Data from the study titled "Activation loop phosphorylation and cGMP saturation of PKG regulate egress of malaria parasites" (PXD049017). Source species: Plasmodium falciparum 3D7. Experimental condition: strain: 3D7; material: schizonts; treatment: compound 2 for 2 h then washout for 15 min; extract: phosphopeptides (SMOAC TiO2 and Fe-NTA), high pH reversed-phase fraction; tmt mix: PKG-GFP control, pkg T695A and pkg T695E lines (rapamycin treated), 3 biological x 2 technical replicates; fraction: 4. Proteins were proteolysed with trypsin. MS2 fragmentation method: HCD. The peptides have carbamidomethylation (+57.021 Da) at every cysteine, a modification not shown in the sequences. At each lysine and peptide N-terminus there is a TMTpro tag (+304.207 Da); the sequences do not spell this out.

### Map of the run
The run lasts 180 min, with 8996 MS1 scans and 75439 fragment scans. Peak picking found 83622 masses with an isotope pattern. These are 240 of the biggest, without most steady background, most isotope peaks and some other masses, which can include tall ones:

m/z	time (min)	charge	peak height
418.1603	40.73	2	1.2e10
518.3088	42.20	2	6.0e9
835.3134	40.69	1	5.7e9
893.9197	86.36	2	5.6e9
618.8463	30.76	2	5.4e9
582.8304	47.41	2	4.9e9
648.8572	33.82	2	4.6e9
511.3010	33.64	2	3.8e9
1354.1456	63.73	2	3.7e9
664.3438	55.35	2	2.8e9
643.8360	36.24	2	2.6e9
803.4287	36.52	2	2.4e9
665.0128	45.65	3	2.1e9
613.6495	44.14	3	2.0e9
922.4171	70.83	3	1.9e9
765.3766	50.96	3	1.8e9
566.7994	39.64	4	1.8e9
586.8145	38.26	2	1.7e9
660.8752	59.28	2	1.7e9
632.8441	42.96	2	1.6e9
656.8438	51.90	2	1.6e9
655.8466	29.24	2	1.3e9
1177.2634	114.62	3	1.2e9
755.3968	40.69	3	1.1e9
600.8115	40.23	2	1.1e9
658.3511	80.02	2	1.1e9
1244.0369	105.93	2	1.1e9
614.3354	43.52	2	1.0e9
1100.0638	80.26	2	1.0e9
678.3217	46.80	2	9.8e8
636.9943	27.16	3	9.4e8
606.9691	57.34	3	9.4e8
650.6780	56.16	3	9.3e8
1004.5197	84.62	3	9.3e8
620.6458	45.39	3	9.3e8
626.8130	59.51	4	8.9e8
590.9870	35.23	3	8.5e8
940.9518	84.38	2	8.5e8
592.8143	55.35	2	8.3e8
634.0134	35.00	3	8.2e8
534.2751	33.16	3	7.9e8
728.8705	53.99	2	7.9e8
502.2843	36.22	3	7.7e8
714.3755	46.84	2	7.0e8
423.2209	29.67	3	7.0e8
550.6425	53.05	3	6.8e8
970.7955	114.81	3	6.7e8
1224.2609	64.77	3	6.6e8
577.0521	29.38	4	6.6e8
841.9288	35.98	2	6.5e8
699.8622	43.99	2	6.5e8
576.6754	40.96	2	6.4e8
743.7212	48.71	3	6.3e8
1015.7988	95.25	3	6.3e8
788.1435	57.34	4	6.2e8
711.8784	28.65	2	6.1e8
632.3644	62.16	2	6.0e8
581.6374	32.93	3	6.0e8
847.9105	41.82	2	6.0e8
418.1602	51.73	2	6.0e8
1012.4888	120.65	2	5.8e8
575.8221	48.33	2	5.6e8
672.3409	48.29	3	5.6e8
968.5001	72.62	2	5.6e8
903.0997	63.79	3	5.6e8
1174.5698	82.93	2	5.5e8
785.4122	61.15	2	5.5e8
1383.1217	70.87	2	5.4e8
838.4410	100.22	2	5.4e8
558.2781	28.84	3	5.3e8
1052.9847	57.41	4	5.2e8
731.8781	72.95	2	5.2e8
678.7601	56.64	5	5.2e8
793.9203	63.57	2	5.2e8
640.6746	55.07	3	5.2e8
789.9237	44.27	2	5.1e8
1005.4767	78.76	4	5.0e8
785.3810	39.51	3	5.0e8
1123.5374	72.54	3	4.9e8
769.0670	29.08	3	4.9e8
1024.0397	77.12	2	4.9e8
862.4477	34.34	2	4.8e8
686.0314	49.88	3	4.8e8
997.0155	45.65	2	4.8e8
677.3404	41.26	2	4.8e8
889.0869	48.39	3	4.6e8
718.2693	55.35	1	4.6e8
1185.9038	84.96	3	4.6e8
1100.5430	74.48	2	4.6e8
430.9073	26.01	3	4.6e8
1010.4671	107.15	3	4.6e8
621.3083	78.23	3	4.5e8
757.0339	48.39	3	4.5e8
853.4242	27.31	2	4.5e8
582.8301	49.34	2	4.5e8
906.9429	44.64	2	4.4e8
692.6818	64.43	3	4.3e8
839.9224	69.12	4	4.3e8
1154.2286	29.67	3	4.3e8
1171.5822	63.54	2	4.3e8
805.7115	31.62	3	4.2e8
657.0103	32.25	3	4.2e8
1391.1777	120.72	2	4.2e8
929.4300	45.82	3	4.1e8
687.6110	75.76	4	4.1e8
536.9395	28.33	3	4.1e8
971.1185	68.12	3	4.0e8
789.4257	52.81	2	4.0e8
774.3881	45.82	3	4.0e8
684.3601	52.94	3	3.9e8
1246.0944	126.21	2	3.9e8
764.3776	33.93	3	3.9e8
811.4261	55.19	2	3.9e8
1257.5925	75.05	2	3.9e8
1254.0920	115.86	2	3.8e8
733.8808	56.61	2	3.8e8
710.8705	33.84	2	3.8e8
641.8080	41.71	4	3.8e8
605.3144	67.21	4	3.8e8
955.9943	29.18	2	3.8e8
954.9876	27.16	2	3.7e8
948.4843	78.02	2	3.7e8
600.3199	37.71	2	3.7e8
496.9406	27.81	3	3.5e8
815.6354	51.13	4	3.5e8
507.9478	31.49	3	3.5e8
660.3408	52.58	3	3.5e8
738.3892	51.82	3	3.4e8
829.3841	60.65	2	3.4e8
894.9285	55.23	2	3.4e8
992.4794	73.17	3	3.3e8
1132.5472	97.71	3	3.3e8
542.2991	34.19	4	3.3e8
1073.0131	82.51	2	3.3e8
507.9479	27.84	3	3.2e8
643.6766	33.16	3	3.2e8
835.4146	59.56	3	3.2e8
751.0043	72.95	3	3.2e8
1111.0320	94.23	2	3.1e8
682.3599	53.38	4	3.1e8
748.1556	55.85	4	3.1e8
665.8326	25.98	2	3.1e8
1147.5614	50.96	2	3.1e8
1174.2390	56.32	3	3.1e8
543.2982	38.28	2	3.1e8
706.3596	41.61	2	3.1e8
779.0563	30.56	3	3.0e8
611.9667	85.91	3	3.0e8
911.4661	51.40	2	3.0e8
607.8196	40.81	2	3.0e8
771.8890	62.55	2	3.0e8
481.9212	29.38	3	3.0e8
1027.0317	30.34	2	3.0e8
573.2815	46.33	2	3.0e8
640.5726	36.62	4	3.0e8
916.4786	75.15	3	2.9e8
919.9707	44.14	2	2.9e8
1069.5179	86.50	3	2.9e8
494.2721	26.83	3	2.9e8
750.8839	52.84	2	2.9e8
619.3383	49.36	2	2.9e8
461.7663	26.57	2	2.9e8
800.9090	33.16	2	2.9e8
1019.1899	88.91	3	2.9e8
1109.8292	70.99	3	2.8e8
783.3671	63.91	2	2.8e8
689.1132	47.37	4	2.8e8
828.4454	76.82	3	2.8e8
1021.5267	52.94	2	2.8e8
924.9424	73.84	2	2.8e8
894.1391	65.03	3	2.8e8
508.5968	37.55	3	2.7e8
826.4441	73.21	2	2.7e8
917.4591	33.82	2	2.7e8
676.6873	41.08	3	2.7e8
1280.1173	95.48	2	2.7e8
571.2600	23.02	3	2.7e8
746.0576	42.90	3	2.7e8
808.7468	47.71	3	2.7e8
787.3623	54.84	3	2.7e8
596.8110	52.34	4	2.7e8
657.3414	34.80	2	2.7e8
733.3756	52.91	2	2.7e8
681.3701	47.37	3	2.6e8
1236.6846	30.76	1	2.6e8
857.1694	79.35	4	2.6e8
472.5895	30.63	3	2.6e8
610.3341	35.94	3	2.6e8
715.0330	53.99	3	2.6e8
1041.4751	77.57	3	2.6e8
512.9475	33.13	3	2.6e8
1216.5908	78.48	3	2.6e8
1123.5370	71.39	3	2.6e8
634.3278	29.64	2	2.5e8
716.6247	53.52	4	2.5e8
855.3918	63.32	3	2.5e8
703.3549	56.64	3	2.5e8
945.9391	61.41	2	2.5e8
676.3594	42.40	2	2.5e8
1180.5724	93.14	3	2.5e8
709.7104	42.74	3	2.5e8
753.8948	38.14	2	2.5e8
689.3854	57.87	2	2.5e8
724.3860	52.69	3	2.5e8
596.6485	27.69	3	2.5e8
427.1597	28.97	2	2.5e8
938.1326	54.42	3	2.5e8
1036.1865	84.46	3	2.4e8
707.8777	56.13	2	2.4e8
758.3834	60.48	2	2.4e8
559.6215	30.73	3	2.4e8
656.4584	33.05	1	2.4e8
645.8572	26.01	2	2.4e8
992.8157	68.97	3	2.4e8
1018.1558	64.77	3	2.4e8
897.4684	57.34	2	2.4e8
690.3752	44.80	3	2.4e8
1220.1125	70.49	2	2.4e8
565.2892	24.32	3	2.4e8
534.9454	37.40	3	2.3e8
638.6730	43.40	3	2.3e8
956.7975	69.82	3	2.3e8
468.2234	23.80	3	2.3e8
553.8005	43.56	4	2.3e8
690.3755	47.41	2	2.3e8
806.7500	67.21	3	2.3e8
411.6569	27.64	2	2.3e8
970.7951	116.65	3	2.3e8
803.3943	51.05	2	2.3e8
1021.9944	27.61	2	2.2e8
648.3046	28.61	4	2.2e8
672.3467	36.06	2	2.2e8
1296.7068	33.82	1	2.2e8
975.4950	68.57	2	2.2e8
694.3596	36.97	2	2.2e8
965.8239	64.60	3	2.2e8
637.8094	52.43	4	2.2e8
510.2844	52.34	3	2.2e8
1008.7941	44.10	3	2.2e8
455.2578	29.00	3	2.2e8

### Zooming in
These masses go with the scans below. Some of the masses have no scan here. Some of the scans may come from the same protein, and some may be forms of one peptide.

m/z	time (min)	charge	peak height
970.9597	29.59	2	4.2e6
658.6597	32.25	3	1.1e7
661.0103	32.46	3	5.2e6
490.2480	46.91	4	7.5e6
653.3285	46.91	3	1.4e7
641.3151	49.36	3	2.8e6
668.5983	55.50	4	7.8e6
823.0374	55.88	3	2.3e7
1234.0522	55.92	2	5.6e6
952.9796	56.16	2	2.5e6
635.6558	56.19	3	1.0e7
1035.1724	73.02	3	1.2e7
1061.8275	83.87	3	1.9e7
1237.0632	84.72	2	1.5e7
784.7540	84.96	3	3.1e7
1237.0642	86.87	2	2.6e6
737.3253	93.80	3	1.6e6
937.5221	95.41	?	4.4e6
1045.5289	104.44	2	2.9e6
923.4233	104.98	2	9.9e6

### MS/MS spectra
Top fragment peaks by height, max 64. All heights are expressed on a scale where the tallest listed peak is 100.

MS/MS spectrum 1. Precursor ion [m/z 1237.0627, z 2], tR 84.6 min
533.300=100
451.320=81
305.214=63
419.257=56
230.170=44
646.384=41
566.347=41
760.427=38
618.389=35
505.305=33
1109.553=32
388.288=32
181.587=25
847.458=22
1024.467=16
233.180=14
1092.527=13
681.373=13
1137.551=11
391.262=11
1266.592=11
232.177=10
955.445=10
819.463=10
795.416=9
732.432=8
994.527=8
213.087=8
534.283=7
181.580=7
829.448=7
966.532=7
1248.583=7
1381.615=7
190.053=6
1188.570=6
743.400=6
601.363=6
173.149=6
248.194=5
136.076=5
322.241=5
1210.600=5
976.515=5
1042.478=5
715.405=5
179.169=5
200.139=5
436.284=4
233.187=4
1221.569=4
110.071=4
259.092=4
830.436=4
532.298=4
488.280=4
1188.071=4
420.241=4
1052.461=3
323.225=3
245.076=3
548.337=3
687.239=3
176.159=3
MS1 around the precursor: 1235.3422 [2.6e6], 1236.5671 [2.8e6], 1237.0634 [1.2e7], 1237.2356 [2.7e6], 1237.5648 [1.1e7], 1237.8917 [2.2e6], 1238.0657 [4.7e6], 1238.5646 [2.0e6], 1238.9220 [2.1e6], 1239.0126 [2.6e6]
Fragment matches:
mz,ion
451.320,y1 +K
566.347,y2 +D
681.373,y3 +D
795.416,y4 +N
955.445,y5 +C
419.257,b1 +N
533.300,b2 +N
646.384,b3 +I
760.427,b4 +N
847.458,b5 +S
994.527,b6 +F
1109.553,b7 +D
548.337,y2-H2O
1024.467,y6-H3PO4
1137.551,y7-H3PO4
1266.592,y8-H3PO4
1381.615,y9-H3PO4
743.400,b4-NH3
829.448,b5-H2O
830.436,b5-NH3
976.515,b6-H2O
1092.527,b7-NH3
1221.569,b8-NH3
391.262,a1
505.305,a2
618.389,a3
732.432,a4
819.463,a5
966.532,a6
1188.071,precursor-H3PO4 2+
245.076,internal DE
305.214,intact tag
1188.570,precursor-H3PO4 2+ isotope
Suggested sequence: NNINSFDELS[Phospho]CNDDK 99%
From: Protein phosphatase PPM11, putative (PF3D7_1208900, Q8I5V9)

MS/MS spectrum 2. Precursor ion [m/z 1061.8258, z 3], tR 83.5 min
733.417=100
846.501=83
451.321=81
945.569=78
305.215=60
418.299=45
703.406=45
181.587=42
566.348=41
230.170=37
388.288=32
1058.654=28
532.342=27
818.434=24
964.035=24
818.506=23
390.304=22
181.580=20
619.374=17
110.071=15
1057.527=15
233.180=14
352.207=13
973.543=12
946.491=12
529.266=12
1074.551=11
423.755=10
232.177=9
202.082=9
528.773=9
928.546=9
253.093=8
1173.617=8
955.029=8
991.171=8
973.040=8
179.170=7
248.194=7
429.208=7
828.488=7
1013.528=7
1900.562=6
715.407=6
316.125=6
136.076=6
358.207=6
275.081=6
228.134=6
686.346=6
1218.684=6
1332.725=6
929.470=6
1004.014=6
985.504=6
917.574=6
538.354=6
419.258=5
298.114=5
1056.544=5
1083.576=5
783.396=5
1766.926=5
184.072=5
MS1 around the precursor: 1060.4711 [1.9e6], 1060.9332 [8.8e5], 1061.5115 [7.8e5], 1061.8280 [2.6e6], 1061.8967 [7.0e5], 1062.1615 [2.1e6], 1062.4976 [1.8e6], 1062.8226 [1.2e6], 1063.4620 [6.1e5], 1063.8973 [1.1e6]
Fragment matches:
mz,ion
451.321,y1 +K
566.348,y2 +D
703.406,y3 +H
352.207,y3 2+
818.434,y4 +D
946.491,y5 +Q
1074.551,y6 +Q
1173.617,y7 +V
418.299,b1 +I
532.342,b2 +N
619.374,b3 +S
733.417,b4 +N
846.501,b5 +I
945.569,b6 +V
1058.654,b7 +I
1218.684,b8 +C
1332.725,b9 +N
929.470,y5-NH3
1056.544,y6-H2O
1057.527,y6-NH3
528.773,y6-H2O 2+
529.266,y6-NH3 2+
686.346,y9-H3PO4 2+
715.407,b4-H2O
828.488,b5-H2O
928.546,b6-NH3
390.304,a1
818.506,a5
917.574,a6
184.072,internal NS-H2O
202.082,internal NS
228.134,internal NI
253.093,internal DH
275.081,internal CN
298.114,internal NSN-H2O
316.125,internal NSN
429.208,internal NSNI
110.071,H immonium
305.215,intact tag
Suggested sequence: INSNIVICNS[Phospho]NTS[Phospho]EVQQDHDK 50% / INSNIVICNSNT[Phospho]S[Phospho]EVQQDHDK 45% / INSNIVICNS[Phospho]NT[Phospho]SEVQQDHDK 5%
Too few site-determining ions to place the modification firmly.
From: Protein phosphatase PPM11, putative (PF3D7_1208900, Q8I5V9)

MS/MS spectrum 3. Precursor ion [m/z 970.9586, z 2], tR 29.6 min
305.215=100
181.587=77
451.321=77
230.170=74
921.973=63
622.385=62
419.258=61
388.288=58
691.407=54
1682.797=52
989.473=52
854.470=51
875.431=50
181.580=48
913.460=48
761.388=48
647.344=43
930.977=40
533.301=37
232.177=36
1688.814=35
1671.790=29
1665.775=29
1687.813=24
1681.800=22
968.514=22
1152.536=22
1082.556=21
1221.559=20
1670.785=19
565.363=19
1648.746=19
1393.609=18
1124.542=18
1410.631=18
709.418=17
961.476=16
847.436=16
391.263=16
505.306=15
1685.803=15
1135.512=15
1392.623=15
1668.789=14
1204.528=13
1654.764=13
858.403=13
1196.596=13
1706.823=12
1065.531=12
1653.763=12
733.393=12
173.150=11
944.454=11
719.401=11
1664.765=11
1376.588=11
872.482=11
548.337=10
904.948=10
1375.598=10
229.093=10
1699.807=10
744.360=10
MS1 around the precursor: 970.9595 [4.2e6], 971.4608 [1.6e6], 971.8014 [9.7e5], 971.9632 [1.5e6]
Fragment matches:
mz,ion
451.321,y1 +K
565.363,y2 +N
622.385,y3 +G
419.258,b1 +N
533.301,b2 +N
647.344,b3 +N
761.388,b4 +N
875.431,b5 +N
989.473,b6 +N
1152.536,b7 +Y
548.337,y2-NH3
691.407,y4-H3PO4
854.470,y5-H3PO4
968.514,y6-H3PO4
1082.556,y7-H3PO4
1196.596,y8-H3PO4
744.360,b4-NH3
858.403,b5-NH3
1135.512,b7-NH3
1221.559,b8-H3PO4
1392.623,b10-H3PO4
391.263,a1
505.306,a2
733.393,a4
847.436,a5
961.476,a6
1124.542,a7
921.973,precursor-H3PO4 2+
229.093,internal NN
305.215,intact tag
Suggested sequence: NNNNNNYS[Phospho]GNK 99%
From: Protein phosphatase PPM11, putative (PF3D7_1208900, Q8I5V9)

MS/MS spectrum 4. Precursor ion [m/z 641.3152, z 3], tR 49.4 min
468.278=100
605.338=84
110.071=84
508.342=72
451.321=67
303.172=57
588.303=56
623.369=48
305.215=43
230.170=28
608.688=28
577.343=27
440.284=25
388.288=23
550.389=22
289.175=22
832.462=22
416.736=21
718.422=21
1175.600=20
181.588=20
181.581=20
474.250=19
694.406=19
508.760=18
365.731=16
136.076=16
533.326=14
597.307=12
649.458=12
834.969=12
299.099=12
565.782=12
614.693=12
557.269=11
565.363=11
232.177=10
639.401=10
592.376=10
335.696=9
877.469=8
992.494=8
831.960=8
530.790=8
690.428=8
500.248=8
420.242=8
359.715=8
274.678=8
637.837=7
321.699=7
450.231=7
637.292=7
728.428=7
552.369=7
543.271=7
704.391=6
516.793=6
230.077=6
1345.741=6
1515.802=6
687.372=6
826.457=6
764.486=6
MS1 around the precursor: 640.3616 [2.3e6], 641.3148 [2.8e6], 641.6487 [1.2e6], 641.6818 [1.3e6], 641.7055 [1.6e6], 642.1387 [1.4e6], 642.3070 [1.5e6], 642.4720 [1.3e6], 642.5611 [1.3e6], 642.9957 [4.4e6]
Fragment matches:
mz,ion
451.321,y1 +K
508.342,y2 +G
623.369,y3 +D
694.406,y4 +A
468.278,b1 +Y
605.338,b2 +H
303.172,b2 2+
718.422,b3 +L
359.715,b3 2+
832.462,b4 +N
416.736,b4 2+
474.250,b5 2+ +D
877.469,y6-H3PO4
992.494,y7-H3PO4
508.760,b6-H3PO4 2+
565.782,b7-H3PO4 2+
440.284,a1
577.343,a2
690.428,a3
230.077,internal ND
110.071,H immonium
136.076,Y immonium
305.215,intact tag
Suggested sequence: YHLNDS[Phospho]NADGK 99%
From: Protein phosphatase PPM11, putative (PF3D7_1208900, Q8I5V9)

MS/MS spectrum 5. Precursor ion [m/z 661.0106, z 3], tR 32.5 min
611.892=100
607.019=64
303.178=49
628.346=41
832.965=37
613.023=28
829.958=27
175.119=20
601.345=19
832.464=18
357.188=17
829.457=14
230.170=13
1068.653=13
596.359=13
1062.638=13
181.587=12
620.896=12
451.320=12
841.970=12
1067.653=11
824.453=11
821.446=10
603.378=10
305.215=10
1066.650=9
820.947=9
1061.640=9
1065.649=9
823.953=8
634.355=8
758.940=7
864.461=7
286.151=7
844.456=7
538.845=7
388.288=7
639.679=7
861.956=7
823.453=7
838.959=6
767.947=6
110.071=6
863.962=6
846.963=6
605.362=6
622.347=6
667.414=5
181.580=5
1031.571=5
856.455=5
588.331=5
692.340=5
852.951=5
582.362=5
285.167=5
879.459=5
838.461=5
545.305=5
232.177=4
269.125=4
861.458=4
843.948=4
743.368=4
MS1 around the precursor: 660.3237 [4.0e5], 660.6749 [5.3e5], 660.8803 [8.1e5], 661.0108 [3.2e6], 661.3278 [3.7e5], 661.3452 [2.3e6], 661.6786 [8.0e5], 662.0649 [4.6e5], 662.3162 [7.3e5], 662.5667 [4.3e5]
Fragment matches:
mz,ion
175.119,y1 +R
303.178,y2 +Q
545.305,y4 +IE
692.340,y5 +M[Oxidation]
285.167,y2-H2O
286.151,y2-NH3
743.368,y6-CH4SO
538.845,b4-H3PO4 2+
596.359,b5-H3PO4 2+
628.346,precursor-H3PO4 3+
639.679,precursor-CH4SO 3+
305.215,intact tag
Suggested sequence: KRNS[Phospho]DM[Oxidation]IEQR 80%
From: Protein phosphatase PPM11, putative (PF3D7_1208900, Q8I5V9), if the peptide is right

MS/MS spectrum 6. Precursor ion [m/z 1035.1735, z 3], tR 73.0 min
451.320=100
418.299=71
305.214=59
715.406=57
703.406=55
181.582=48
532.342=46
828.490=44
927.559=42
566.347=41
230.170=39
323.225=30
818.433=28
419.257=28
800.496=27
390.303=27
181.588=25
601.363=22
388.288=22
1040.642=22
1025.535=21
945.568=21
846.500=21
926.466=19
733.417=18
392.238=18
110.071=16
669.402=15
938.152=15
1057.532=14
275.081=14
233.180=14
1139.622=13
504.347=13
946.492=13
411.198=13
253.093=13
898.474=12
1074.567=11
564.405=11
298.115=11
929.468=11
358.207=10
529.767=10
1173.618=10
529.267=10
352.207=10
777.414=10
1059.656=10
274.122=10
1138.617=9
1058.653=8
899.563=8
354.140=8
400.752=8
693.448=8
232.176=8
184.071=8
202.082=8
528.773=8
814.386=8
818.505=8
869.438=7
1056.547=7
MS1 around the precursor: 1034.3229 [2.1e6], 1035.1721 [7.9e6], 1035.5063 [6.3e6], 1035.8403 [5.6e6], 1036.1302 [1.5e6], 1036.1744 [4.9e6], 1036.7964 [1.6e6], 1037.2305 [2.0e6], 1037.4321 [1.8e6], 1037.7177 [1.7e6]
Fragment matches:
mz,ion
451.320,y1 +K
566.347,y2 +D
703.406,y3 +H
352.207,y3 2+
818.433,y4 +D
946.492,y5 +Q
1173.618,y7 +VQ
418.299,b1 +I
532.342,b2 +N
926.466,b5 +S[Phospho]NI
1025.535,b6 +V
1138.617,b7 +I
929.468,y5-NH3
1056.547,y6-H2O
1057.532,y6-NH3
528.773,y6-H2O 2+
529.267,y6-NH3 2+
601.363,b3-H3PO4
715.406,b4-H3PO4
828.490,b5-H3PO4
927.559,b6-H3PO4
1040.642,b7-H3PO4
390.303,a1
504.347,a2
898.474,a5
184.071,internal NS-H2O
202.082,internal NS
253.093,internal DH
274.122,internal IC
275.081,internal CN
110.071,H immonium
305.214,intact tag
529.767,y6-NH3 2+ isotope
Suggested sequence: INS[Phospho]NIVICNSNTSEVQQDHDK 99%
From: Protein phosphatase PPM11, putative (PF3D7_1208900, Q8I5V9)

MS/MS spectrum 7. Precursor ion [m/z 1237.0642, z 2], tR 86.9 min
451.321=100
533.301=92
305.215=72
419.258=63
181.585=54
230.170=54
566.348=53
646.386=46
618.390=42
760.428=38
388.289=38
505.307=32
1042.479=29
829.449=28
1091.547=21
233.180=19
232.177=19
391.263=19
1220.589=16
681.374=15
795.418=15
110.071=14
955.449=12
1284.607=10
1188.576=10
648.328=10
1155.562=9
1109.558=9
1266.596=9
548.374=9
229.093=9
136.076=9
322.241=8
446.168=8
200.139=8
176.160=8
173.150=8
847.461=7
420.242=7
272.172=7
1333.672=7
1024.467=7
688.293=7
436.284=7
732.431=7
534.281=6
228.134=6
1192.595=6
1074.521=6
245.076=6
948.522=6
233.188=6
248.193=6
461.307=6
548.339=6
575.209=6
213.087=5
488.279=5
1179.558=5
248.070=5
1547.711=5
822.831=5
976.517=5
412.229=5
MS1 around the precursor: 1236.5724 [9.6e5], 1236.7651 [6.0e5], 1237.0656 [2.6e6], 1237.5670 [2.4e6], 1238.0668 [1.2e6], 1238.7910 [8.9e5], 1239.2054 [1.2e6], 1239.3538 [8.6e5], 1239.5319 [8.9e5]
The same precursor as scan 1, but 2 min later. A modification may sit on another residue here, which would move the fragments between the two sites. Shared peaks include that scan's b2, b3, b4, y1, y2, y3, y4 and y5.
Fragment matches:
mz,ion
451.321,y1 +K
566.348,y2 +D
681.374,y3 +D
795.418,y4 +N
955.449,y5 +C
1042.479,y6 +S
1155.562,y7 +L
1284.607,y8 +E
419.258,b1 +N
533.301,b2 +N
646.386,b3 +I
760.428,b4 +N
548.339,y2-H2O
1024.467,y6-H2O
1266.596,y8-H2O
829.449,b5-H3PO4
976.517,b6-H3PO4
1091.547,b7-H3PO4
1220.589,b8-H3PO4
1333.672,b9-H3PO4
391.263,a1
505.307,a2
618.390,a3
732.431,a4
200.139,internal NI-CO
228.134,internal NI
245.076,internal DE
248.070,internal SC
305.215,intact tag
Suggested sequence: NNINS[Phospho]FDELSCNDDK 99%
From: Protein phosphatase PPM11, putative (PF3D7_1208900, Q8I5V9)

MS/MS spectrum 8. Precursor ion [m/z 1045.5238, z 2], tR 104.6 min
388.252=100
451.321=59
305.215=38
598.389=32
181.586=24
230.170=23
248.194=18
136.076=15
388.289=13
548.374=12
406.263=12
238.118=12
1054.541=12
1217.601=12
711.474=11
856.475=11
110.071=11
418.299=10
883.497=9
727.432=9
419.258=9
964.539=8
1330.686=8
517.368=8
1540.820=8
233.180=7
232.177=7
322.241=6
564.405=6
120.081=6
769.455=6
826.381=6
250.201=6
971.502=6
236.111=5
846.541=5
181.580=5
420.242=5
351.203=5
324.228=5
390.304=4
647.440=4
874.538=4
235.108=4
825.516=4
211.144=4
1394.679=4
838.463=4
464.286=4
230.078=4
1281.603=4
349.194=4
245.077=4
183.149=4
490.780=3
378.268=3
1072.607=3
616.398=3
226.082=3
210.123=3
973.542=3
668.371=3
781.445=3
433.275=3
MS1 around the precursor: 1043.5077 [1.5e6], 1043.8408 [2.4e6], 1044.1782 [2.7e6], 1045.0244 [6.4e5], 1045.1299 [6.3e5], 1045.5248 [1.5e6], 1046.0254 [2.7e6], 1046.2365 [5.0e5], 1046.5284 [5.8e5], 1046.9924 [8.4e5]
Fragment matches:
mz,ion
451.321,y1 +K
598.389,y2 +F
727.432,y3 +E
856.475,y4 +E
971.502,y5 +D
1281.603,y7 +YM[Oxidation]
1394.679,y8 +L
838.463,y4-H2O
1054.541,y6-CH4SO
1217.601,y7-CH4SO
1330.686,y8-CH4SO
1540.820,y10-CH4SO
711.474,b4-H3PO4
874.538,b5-H3PO4
668.371,a3
324.228,internal PIL
120.081,F immonium
136.076,Y immonium
305.215,intact tag
Suggested sequence: T[Phospho]PILYM[Oxidation]DEEFK 99%
From: Protein phosphatase PPM11, putative (PF3D7_1208900, Q8I5V9)

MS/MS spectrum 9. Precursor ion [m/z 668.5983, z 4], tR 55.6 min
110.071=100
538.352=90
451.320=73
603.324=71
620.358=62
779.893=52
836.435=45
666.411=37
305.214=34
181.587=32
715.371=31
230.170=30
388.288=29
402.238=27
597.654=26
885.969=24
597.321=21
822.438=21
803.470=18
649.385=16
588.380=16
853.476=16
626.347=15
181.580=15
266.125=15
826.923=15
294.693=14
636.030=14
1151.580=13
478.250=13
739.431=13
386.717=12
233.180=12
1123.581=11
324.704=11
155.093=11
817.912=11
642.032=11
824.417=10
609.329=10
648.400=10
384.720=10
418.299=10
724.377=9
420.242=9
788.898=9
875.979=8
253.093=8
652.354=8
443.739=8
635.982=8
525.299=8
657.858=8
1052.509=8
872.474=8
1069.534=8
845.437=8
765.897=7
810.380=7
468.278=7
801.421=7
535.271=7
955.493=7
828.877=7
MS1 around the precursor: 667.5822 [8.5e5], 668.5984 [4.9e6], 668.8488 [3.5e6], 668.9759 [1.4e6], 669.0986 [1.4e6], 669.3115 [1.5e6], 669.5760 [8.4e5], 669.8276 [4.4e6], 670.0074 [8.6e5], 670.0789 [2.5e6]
Fragment matches:
mz,ion
451.320,y1 +K
538.352,y2 +S
666.411,y3 +Q
803.470,y4 +H
402.238,y4 2+
418.299,b1 +L
955.493,b5
478.250,b5 2+
828.877,b11 2+
648.400,y3-H2O
649.385,y3-NH3
324.704,y3-H2O 2+
657.858,b9-H3PO4 2+
715.371,b10-H3PO4 2+
779.893,b11-H3PO4 2+
836.435,b12-H3PO4 2+
885.969,b13-H3PO4 2+
266.125,internal HQ
110.071,H immonium
305.214,intact tag
Suggested sequence: LS[Phospho]DVRQNQSDELVHQSK 50% / LSDVRQNQS[Phospho]DELVHQSK 45%
Too few site-determining ions to place the modification firmly.
From: Uncharacterized protein (PF3D7_0721200, Q8IBN9)

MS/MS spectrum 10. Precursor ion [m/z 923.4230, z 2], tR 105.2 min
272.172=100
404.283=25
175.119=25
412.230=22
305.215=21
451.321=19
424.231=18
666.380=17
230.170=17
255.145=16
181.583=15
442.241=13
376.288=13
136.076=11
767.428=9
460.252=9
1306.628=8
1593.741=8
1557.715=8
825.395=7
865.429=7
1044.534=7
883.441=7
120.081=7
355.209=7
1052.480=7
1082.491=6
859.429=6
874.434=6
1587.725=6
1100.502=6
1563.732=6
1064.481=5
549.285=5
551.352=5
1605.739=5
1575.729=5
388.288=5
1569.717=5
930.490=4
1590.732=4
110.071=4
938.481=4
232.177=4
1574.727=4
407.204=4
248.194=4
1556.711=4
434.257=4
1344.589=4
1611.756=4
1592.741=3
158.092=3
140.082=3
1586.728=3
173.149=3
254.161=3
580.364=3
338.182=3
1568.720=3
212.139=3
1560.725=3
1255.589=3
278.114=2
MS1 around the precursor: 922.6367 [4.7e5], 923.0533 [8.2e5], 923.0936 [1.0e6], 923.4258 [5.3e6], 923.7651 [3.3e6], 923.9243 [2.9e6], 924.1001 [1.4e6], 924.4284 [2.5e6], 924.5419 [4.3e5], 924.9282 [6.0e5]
Fragment matches:
mz,ion
175.119,y1 +R
272.172,y2 +P
404.283,b1 +V
551.352,b2 +F
666.380,b3 +D
767.428,b4 +T
930.490,b5 +Y
1044.534,b6 +N
1306.628,b8 +FD
158.092,y1-NH3
254.161,y2-H2O
255.145,y2-NH3
355.209,y3-H3PO4
442.241,y4-H3PO4
1082.491,y9-H3PO4
1344.589,y11-H3PO4
376.288,a1
874.434,precursor-H3PO4 2+
278.114,internal YN
120.081,F immonium
136.076,Y immonium
305.215,intact tag
Suggested sequence: VFDTYNFDST[Phospho]PR 98%
From: Protein phosphatase PPM11, putative (PF3D7_1208900, Q8I5V9)

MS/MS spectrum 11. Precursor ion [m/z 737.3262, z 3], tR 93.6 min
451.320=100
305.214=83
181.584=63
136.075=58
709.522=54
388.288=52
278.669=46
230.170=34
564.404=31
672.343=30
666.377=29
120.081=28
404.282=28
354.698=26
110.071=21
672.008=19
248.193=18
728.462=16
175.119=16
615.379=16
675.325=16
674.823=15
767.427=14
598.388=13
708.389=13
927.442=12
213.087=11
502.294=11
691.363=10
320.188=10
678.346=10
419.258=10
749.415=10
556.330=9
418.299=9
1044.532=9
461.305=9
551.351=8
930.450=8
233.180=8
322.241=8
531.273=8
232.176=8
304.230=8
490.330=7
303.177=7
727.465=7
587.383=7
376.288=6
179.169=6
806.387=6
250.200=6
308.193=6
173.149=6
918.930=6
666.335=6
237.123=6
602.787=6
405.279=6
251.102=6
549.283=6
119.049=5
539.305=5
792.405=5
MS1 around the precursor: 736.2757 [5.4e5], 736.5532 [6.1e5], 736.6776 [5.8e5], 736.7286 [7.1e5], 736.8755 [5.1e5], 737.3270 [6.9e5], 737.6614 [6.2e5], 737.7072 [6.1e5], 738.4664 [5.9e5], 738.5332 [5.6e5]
Compared with scan 10, the neutral mass is about 364.13 Da heavier. Shared peaks include that scan's b1, b2, b3, b4, b6 and y1.
Fragment matches:
mz,ion
175.119,y1 +R
303.177,y2 +Q
556.330,y4 +PR
278.669,y4 2+
404.282,b1 +V
551.351,b2 +F
666.377,b3 +D
767.427,b4 +T
1044.532,b6 +YN
539.305,y4-NH3
320.188,y5-H3PO4 2+
749.415,b4-H2O
376.288,a1
120.081,F immonium
136.075,Y immonium
305.214,intact tag
Suggested sequence: VFDTYNFDS[Phospho]T[Phospho]PRQR 95%
From: Protein phosphatase PPM11, putative (PF3D7_1208900, Q8I5V9)

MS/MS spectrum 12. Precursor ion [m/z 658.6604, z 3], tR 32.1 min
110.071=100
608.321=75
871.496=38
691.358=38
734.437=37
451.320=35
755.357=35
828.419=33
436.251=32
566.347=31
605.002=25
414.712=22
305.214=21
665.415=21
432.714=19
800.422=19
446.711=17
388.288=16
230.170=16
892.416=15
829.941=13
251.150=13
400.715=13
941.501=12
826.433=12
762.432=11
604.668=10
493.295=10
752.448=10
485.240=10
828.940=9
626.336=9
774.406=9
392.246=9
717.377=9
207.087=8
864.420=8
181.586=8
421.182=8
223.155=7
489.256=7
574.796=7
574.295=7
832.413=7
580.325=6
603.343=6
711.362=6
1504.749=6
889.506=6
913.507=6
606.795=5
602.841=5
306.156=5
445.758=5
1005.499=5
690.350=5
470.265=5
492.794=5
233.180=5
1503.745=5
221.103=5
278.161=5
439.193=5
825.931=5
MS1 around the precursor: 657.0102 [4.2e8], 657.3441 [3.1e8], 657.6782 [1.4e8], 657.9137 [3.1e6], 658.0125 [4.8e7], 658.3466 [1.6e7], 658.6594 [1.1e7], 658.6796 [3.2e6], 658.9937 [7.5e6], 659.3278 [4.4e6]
Fragment matches:
mz,ion
451.320,y1 +K
566.347,y2 +D
665.415,y3 +V
832.413,y4 +S[Phospho]
485.240,y5 2+ +H
392.246,b1 +S
493.295,b2 +T
608.321,b3 +D
755.357,b4 +M[Oxidation]
892.416,b5 +H
446.711,b5 2+
1005.499,b6 +I
734.437,y4-H3PO4
871.496,y5-H3PO4
436.251,y5-H3PO4 2+
492.794,y6-H3PO4 2+
691.358,b4-CH4SO
828.419,b5-CH4SO
941.501,b6-CH4SO
580.325,a3
864.420,a5
223.155,internal HI-CO
251.150,internal HI
110.071,H immonium
305.214,intact tag
Suggested sequence: STDM[Oxidation]HIHS[Phospho]VDK 99%
From: Protein phosphatase PPM11, putative (PF3D7_1208900, Q8I5V9)

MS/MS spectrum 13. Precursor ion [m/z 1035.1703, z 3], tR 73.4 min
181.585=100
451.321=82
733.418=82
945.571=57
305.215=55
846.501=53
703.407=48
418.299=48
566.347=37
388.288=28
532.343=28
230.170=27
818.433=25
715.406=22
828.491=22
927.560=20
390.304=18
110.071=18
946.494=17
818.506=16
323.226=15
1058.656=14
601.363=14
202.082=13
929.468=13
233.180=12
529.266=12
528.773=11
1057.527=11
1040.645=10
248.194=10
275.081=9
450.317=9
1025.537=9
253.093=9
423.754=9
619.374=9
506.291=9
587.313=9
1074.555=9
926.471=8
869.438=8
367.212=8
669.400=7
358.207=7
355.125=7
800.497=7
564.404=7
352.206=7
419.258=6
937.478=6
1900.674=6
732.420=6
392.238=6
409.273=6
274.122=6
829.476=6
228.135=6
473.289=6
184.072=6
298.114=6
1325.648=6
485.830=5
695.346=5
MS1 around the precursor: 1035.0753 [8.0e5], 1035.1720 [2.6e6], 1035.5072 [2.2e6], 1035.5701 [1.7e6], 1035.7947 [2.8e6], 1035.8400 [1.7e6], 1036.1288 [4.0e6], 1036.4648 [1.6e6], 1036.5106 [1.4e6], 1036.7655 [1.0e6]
Same precursor as scan 6 and at about the same time. A modification may sit on another residue here, which would move the fragments between the two sites. Shared peaks include scan 6's b1, b2, y1, y2, y3, y3 2+, y4 and y5.
Fragment matches:
mz,ion
451.321,y1 +K
566.347,y2 +D
703.407,y3 +H
352.206,y3 2+
818.433,y4 +D
946.494,y5 +Q
1074.555,y6 +Q
587.313,y7 2+ +V
695.346,y9 2+ +SE
418.299,b1 +I
532.343,b2 +N
619.374,b3 +S
733.418,b4 +N
846.501,b5 +I
945.571,b6 +V
1058.656,b7 +I
929.468,y5-NH3
1057.527,y6-NH3
528.773,y6-H2O 2+
529.266,y6-NH3 2+
601.363,b3-H2O
715.406,b4-H2O
828.491,b5-H2O
829.476,b5-NH3
927.560,b6-H2O
1040.645,b7-H2O
390.304,a1
818.506,a5
184.072,internal NS-H2O
202.082,internal NS
228.135,internal NI
253.093,internal DH
274.122,internal IC
275.081,internal CN
110.071,H immonium
305.215,intact tag
Suggested sequence: INSNIVICNS[Phospho]NTSEVQQDHDK 50% / INSNIVICNSNT[Phospho]SEVQQDHDK 25% / INSNIVICNSNTS[Phospho]EVQQDHDK 20%
Too few site-determining ions to place the modification firmly.
From: Protein phosphatase PPM11, putative (PF3D7_1208900, Q8I5V9)

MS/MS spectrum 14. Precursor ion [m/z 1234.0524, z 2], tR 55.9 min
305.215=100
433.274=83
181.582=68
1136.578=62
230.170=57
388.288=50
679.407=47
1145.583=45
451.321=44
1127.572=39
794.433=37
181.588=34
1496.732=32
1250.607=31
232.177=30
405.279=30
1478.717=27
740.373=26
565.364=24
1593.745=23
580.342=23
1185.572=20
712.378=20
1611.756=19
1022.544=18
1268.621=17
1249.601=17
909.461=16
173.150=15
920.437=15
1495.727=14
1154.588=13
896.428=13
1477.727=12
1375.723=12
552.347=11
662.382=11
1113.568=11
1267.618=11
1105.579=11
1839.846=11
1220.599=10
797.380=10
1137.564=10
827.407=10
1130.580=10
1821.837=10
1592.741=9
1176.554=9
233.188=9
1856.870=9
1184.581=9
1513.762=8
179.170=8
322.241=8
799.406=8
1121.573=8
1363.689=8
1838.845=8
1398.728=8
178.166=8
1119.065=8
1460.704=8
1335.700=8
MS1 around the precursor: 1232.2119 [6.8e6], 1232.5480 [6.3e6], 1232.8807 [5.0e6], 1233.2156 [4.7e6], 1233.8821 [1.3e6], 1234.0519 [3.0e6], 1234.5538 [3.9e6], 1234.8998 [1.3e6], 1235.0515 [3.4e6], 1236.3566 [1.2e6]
Fragment matches:
mz,ion
451.321,y1 +K
565.364,y2 +N
679.407,y3 +N
794.433,y4 +D
909.461,y5 +D
1022.544,y6 +I
433.274,b1 +Q
580.342,b2 +F
740.373,b3 +C
827.407,b4 +S
662.382,y3-NH3
1105.579,y7-H3PO4
1375.723,y9-H3PO4
896.428,b5-H3PO4
405.279,a1
552.347,a2
712.378,a3
799.406,a4
305.215,intact tag
Suggested sequence: QFCSS[Phospho]NRT[Phospho]IDDNNK 95%
From: Protein phosphatase PPM11, putative (PF3D7_1208900, Q8I5V9)

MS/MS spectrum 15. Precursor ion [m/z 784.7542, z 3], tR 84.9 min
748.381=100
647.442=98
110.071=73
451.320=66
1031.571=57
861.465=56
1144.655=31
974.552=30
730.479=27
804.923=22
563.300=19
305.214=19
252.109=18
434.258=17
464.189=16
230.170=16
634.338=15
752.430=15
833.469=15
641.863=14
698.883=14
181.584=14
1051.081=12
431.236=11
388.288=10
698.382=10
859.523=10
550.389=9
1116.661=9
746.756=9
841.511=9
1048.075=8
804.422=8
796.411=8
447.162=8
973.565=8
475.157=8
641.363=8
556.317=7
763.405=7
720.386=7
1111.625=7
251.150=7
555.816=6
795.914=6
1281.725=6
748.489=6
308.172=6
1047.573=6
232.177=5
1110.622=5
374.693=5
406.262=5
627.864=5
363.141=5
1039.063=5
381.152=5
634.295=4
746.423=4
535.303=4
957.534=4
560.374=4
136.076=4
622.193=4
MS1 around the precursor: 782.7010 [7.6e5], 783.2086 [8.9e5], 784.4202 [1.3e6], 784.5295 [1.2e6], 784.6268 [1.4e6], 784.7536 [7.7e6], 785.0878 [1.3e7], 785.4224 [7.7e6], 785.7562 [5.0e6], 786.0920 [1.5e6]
Fragment matches:
mz,ion
451.320,y1 +K
550.389,y2 +V
647.442,y3 +P
434.258,b1 +E
563.300,b2 +E
634.338,b3 +A
748.381,b4 +N
861.465,b5 +I
974.552,b6 +L
1031.571,b7 +G
1144.655,b8 +L
1281.725,b9 +H
641.363,b9 2+
698.382,b10 2+ +N
730.479,y4-H3PO4
859.523,y5-H3PO4
973.565,y6-H3PO4
1110.622,y7-H3PO4
555.816,y7-H3PO4 2+
804.422,b12-H3PO4 2+
406.262,a1
535.303,a2
720.386,a4
833.469,a5
1116.661,a8
251.150,internal LH
252.109,internal HN
308.172,internal GLH
363.141,internal HNE-H2O
381.152,internal HNE
110.071,H immonium
305.214,intact tag
556.317,y7-H3PO4 2+ isotope
698.883,b10 2+ isotope
1111.625,y7-H3PO4 isotope
Suggested sequence: EEANILGLHNET[Phospho]PVK 99%
From: Protein phosphatase PPM11, putative (PF3D7_1208900, Q8I5V9)

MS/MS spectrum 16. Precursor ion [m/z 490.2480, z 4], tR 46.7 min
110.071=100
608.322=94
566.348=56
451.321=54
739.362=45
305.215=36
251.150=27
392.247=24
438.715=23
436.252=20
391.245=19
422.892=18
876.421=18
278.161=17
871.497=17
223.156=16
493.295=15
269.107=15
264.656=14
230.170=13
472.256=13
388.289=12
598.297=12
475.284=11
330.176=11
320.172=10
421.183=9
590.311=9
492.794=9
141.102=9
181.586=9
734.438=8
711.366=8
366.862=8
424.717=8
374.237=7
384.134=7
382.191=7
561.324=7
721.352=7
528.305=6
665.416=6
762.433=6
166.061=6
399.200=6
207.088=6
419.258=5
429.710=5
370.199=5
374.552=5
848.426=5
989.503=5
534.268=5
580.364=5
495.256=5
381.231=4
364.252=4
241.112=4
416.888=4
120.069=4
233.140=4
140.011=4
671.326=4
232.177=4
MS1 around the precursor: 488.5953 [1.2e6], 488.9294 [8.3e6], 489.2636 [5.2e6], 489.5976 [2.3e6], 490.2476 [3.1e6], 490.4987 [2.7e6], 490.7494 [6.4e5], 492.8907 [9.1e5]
Relative to scan 12, this peptide measures about 16.00 Da lighter. Shared peaks include that scan's b1, b2, b3, y1, y2 and y3. Moved by the same mass, divided by the ion's charge: that scan's b4 to 739.362, b5 to 876.421, b5 2+ to 438.715, b6 to 989.503.
Fragment matches:
mz,ion
451.321,y1 +K
566.348,y2 +D
665.416,y3 +V
392.247,b1 +S
493.295,b2 +T
608.322,b3 +D
739.362,b4 +M
876.421,b5 +H
438.715,b5 2+
989.503,b6 +I
495.256,b6 2+
734.438,y4-H3PO4
871.497,y5-H3PO4
436.252,y5-H3PO4 2+
492.794,y6-H3PO4 2+
561.324,y7-H3PO4 2+
475.284,b2-H2O
590.311,b3-H2O
721.352,b4-H2O
429.710,b5-H2O 2+
598.297,b8-H3PO4 2+
364.252,a1
711.366,a4
848.426,a5
223.156,internal HI-CO
241.112,internal MH-CO
251.150,internal HI
269.107,internal MH
382.191,internal MHI
384.134,internal DMH
110.071,H immonium
305.215,intact tag
Suggested sequence: STDMHIHS[Phospho]VDK 99%
From: Protein phosphatase PPM11, putative (PF3D7_1208900, Q8I5V9)

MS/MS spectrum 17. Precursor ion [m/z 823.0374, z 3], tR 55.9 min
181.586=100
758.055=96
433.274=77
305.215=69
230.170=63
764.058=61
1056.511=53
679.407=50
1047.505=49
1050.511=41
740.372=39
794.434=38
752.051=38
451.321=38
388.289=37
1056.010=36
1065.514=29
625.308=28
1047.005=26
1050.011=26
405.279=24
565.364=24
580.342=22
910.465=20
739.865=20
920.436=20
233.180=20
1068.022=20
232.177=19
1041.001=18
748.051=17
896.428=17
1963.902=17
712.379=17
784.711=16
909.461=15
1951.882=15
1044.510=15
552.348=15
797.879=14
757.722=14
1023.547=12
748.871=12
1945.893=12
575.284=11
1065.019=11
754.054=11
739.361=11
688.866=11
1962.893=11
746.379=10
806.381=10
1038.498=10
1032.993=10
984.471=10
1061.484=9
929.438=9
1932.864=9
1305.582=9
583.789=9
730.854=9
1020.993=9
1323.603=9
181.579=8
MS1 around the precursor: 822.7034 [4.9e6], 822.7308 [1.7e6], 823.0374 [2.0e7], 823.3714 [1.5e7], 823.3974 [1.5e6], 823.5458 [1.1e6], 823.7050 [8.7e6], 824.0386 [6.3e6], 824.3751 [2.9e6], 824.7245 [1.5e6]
The same neutral mass as scan 14, in a different charge state and at about the same time. The peaks in common include scan 14's b1, b2, b3, y1, y2, y3, y4 and y5.
Fragment matches:
mz,ion
451.321,y1 +K
565.364,y2 +N
679.407,y3 +N
794.434,y4 +D
909.461,y5 +D
433.274,b1 +Q
580.342,b2 +F
740.372,b3 +C
896.428,b5-H3PO4
583.789,b7-H3PO4 2+
405.279,a1
552.348,a2
712.379,a3
305.215,intact tag
Suggested sequence: QFCSS[Phospho]NRT[Phospho]IDDNNK 55% / QFCS[Phospho]SNRT[Phospho]IDDNNK 35%
Too few site-determining ions to place the modification firmly.
From: Protein phosphatase PPM11, putative (PF3D7_1208900, Q8I5V9)

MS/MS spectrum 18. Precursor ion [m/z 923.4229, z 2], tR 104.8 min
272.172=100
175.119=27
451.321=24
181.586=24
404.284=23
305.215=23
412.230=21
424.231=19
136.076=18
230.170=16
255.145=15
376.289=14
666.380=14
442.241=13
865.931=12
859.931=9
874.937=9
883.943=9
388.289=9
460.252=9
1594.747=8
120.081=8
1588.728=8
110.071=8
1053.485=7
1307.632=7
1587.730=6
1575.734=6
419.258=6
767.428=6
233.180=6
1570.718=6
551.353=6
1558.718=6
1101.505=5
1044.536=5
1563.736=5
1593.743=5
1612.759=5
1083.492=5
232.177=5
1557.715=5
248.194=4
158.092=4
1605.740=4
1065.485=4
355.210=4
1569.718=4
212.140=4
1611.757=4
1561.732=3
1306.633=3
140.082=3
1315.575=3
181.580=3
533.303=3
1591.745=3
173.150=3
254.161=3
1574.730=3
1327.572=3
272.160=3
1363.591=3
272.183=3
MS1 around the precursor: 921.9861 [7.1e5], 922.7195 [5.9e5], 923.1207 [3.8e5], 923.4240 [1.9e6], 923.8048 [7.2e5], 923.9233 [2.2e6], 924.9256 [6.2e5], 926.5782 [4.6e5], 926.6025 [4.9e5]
Same precursor as scan 10 and at about the same time. Recurring here: scan 10's b1, b2, b3, b4, b6, b8, y1 and y2.
Fragment matches:
mz,ion
175.119,y1 +R
272.172,y2 +P
404.284,b1 +V
551.353,b2 +F
666.380,b3 +D
767.428,b4 +T
1044.536,b6 +YN
1306.633,b8 +FD
158.092,y1-NH3
254.161,y2-H2O
255.145,y2-NH3
355.210,y3-H3PO4
442.241,y4-H3PO4
376.289,a1
120.081,F immonium
136.076,Y immonium
305.215,intact tag
Suggested sequence: VFDTYNFDST[Phospho]PR 95%
From: Protein phosphatase PPM11, putative (PF3D7_1208900, Q8I5V9)

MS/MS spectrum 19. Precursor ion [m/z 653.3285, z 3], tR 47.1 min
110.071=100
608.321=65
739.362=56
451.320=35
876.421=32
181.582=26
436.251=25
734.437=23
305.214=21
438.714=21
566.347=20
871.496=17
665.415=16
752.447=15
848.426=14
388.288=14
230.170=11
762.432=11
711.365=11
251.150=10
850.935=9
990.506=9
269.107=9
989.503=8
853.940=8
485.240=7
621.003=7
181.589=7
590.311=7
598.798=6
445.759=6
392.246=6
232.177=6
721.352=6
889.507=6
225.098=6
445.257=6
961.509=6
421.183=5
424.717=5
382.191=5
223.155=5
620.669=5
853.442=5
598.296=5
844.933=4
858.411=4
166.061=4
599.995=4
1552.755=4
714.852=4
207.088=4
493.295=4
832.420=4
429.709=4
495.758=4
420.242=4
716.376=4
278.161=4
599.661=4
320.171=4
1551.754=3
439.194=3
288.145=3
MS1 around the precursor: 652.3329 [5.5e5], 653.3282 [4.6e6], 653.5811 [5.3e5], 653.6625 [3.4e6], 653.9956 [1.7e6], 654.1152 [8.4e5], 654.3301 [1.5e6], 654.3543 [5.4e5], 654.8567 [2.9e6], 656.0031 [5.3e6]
Same neutral mass as scan 16, at another charge and at about the same time. Shared peaks include that scan's b3, b4, b5, b5 2+, b6, y1, y2 and y3.
Fragment matches:
mz,ion
451.320,y1 +K
566.347,y2 +D
665.415,y3 +V
832.420,y4 +S[Phospho]
485.240,y5 2+ +H
392.246,b1 +S
493.295,b2 +T
608.321,b3 +D
739.362,b4 +M
876.421,b5 +H
438.714,b5 2+
989.503,b6 +I
734.437,y4-H3PO4
871.496,y5-H3PO4
436.251,y5-H3PO4 2+
590.311,b3-H2O
721.352,b4-H2O
858.411,b5-H2O
429.709,b5-H2O 2+
598.296,b8-H3PO4 2+
711.365,a4
848.426,a5
961.509,a6
620.669,precursor-H3PO4 3+
223.155,internal HI-CO
251.150,internal HI
269.107,internal MH
382.191,internal MHI
110.071,H immonium
305.214,intact tag
598.798,b8-H3PO4 2+ isotope
621.003,precursor-H3PO4 3+ isotope
990.506,b6 isotope
Suggested sequence: STDMHIHS[Phospho]VDK 99%
From: Protein phosphatase PPM11, putative (PF3D7_1208900, Q8I5V9)

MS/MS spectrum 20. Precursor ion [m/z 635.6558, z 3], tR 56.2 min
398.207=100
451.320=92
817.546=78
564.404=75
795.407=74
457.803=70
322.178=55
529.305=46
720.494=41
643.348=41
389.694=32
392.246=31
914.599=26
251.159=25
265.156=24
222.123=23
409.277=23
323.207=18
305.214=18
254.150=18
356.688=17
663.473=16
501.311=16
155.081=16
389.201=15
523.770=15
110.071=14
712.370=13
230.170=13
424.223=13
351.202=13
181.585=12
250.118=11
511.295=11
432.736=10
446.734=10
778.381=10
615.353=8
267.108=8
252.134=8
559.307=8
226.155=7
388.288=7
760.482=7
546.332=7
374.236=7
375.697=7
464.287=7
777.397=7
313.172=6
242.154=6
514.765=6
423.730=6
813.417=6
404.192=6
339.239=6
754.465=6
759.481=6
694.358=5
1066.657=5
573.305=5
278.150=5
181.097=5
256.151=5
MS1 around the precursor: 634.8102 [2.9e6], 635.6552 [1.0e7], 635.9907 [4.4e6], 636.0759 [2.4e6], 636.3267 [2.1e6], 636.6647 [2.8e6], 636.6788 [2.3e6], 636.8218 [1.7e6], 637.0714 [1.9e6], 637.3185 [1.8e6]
Fragment matches:
mz,ion
451.320,y1 +K
564.404,y2 +I
663.473,y3 +V
720.494,y4 +G
817.546,y5 +P
409.277,y5 2+
914.599,y6 +P
457.803,y6 2+
392.246,b1 +S
529.305,b2 +H
265.156,b2 2+
643.348,b3 +N
322.178,b3 2+
511.295,b2-H2O
256.151,b2-H2O 2+
313.172,b3-H2O 2+
712.370,b4-H3PO4
356.688,b4-H3PO4 2+
501.311,a2
615.353,a3
155.081,internal PG
252.134,internal PPG
254.150,internal PGV
351.202,internal PPGV
464.287,internal PPGVI
110.071,H immonium
305.214,intact tag
Suggested sequence: SHNS[Phospho]T[Phospho]PPGVIK 99%
From: Protein phosphatase PPM11, putative (PF3D7_1208900, Q8I5V9)

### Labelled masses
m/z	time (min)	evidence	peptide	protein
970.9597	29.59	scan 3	NNNNNNYS[Phospho]GNK	Protein phosphatase PPM11, putative (Q8I5V9)
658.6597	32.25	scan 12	STDM[Oxidation]HIHS[Phospho]VDK	Protein phosphatase PPM11, putative (Q8I5V9)
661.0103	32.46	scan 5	KRNS[Phospho]DM[Oxidation]IEQR (uncertain)	Protein phosphatase PPM11, putative (Q8I5V9), if the peptide is right
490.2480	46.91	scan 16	STDMHIHS[Phospho]VDK	Protein phosphatase PPM11, putative (Q8I5V9)
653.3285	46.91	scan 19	STDMHIHS[Phospho]VDK	Protein phosphatase PPM11, putative (Q8I5V9)
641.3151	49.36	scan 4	YHLNDS[Phospho]NADGK	Protein phosphatase PPM11, putative (Q8I5V9)
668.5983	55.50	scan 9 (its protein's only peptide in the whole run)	LS[Phospho]DVRQNQSDELVHQSK (site uncertain)	Uncharacterized protein (Q8IBN9) (rests on one peptide)
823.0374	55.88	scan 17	QFCSS[Phospho]NRT[Phospho]IDDNNK (site uncertain)	Protein phosphatase PPM11, putative (Q8I5V9)
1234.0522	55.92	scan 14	QFCSS[Phospho]NRT[Phospho]IDDNNK	Protein phosphatase PPM11, putative (Q8I5V9)
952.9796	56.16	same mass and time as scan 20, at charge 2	SHNS[Phospho]T[Phospho]PPGVIK	Protein phosphatase PPM11, putative (Q8I5V9)
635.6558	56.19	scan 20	SHNS[Phospho]T[Phospho]PPGVIK	Protein phosphatase PPM11, putative (Q8I5V9)
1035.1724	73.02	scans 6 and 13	INS[Phospho]NIVICNSNTSEVQQDHDK	Protein phosphatase PPM11, putative (Q8I5V9)
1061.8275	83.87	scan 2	INSNIVICNS[Phospho]NTS[Phospho]EVQQDHDK (site uncertain)	Protein phosphatase PPM11, putative (Q8I5V9)
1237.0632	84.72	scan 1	NNINSFDELS[Phospho]CNDDK	Protein phosphatase PPM11, putative (Q8I5V9)
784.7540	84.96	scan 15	EEANILGLHNET[Phospho]PVK	Protein phosphatase PPM11, putative (Q8I5V9)
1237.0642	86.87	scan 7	NNINS[Phospho]FDELSCNDDK	Protein phosphatase PPM11, putative (Q8I5V9)
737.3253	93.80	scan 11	VFDTYNFDS[Phospho]T[Phospho]PRQR	Protein phosphatase PPM11, putative (Q8I5V9)
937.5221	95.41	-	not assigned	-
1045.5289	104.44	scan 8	T[Phospho]PILYM[Oxidation]DEEFK	Protein phosphatase PPM11, putative (Q8I5V9)
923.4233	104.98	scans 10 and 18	VFDTYNFDST[Phospho]PR	Protein phosphatase PPM11, putative (Q8I5V9)

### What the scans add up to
- Scans 1, 2, 3, 4, 6, 7, 8, 10, 11, 12, 13, 14, 15, 16, 17, 18, 19 and 20: 11 peptides of Protein phosphatase PPM11, putative (PF3D7_1208900, Q8I5V9). These scans cover residues 140-160, 277-287, 507-517, 554-564, 601-615, 660-684, 1288-1301, 1321-1331 and 1352-1366 of its 1442 residues. Scan 5 may belong here too.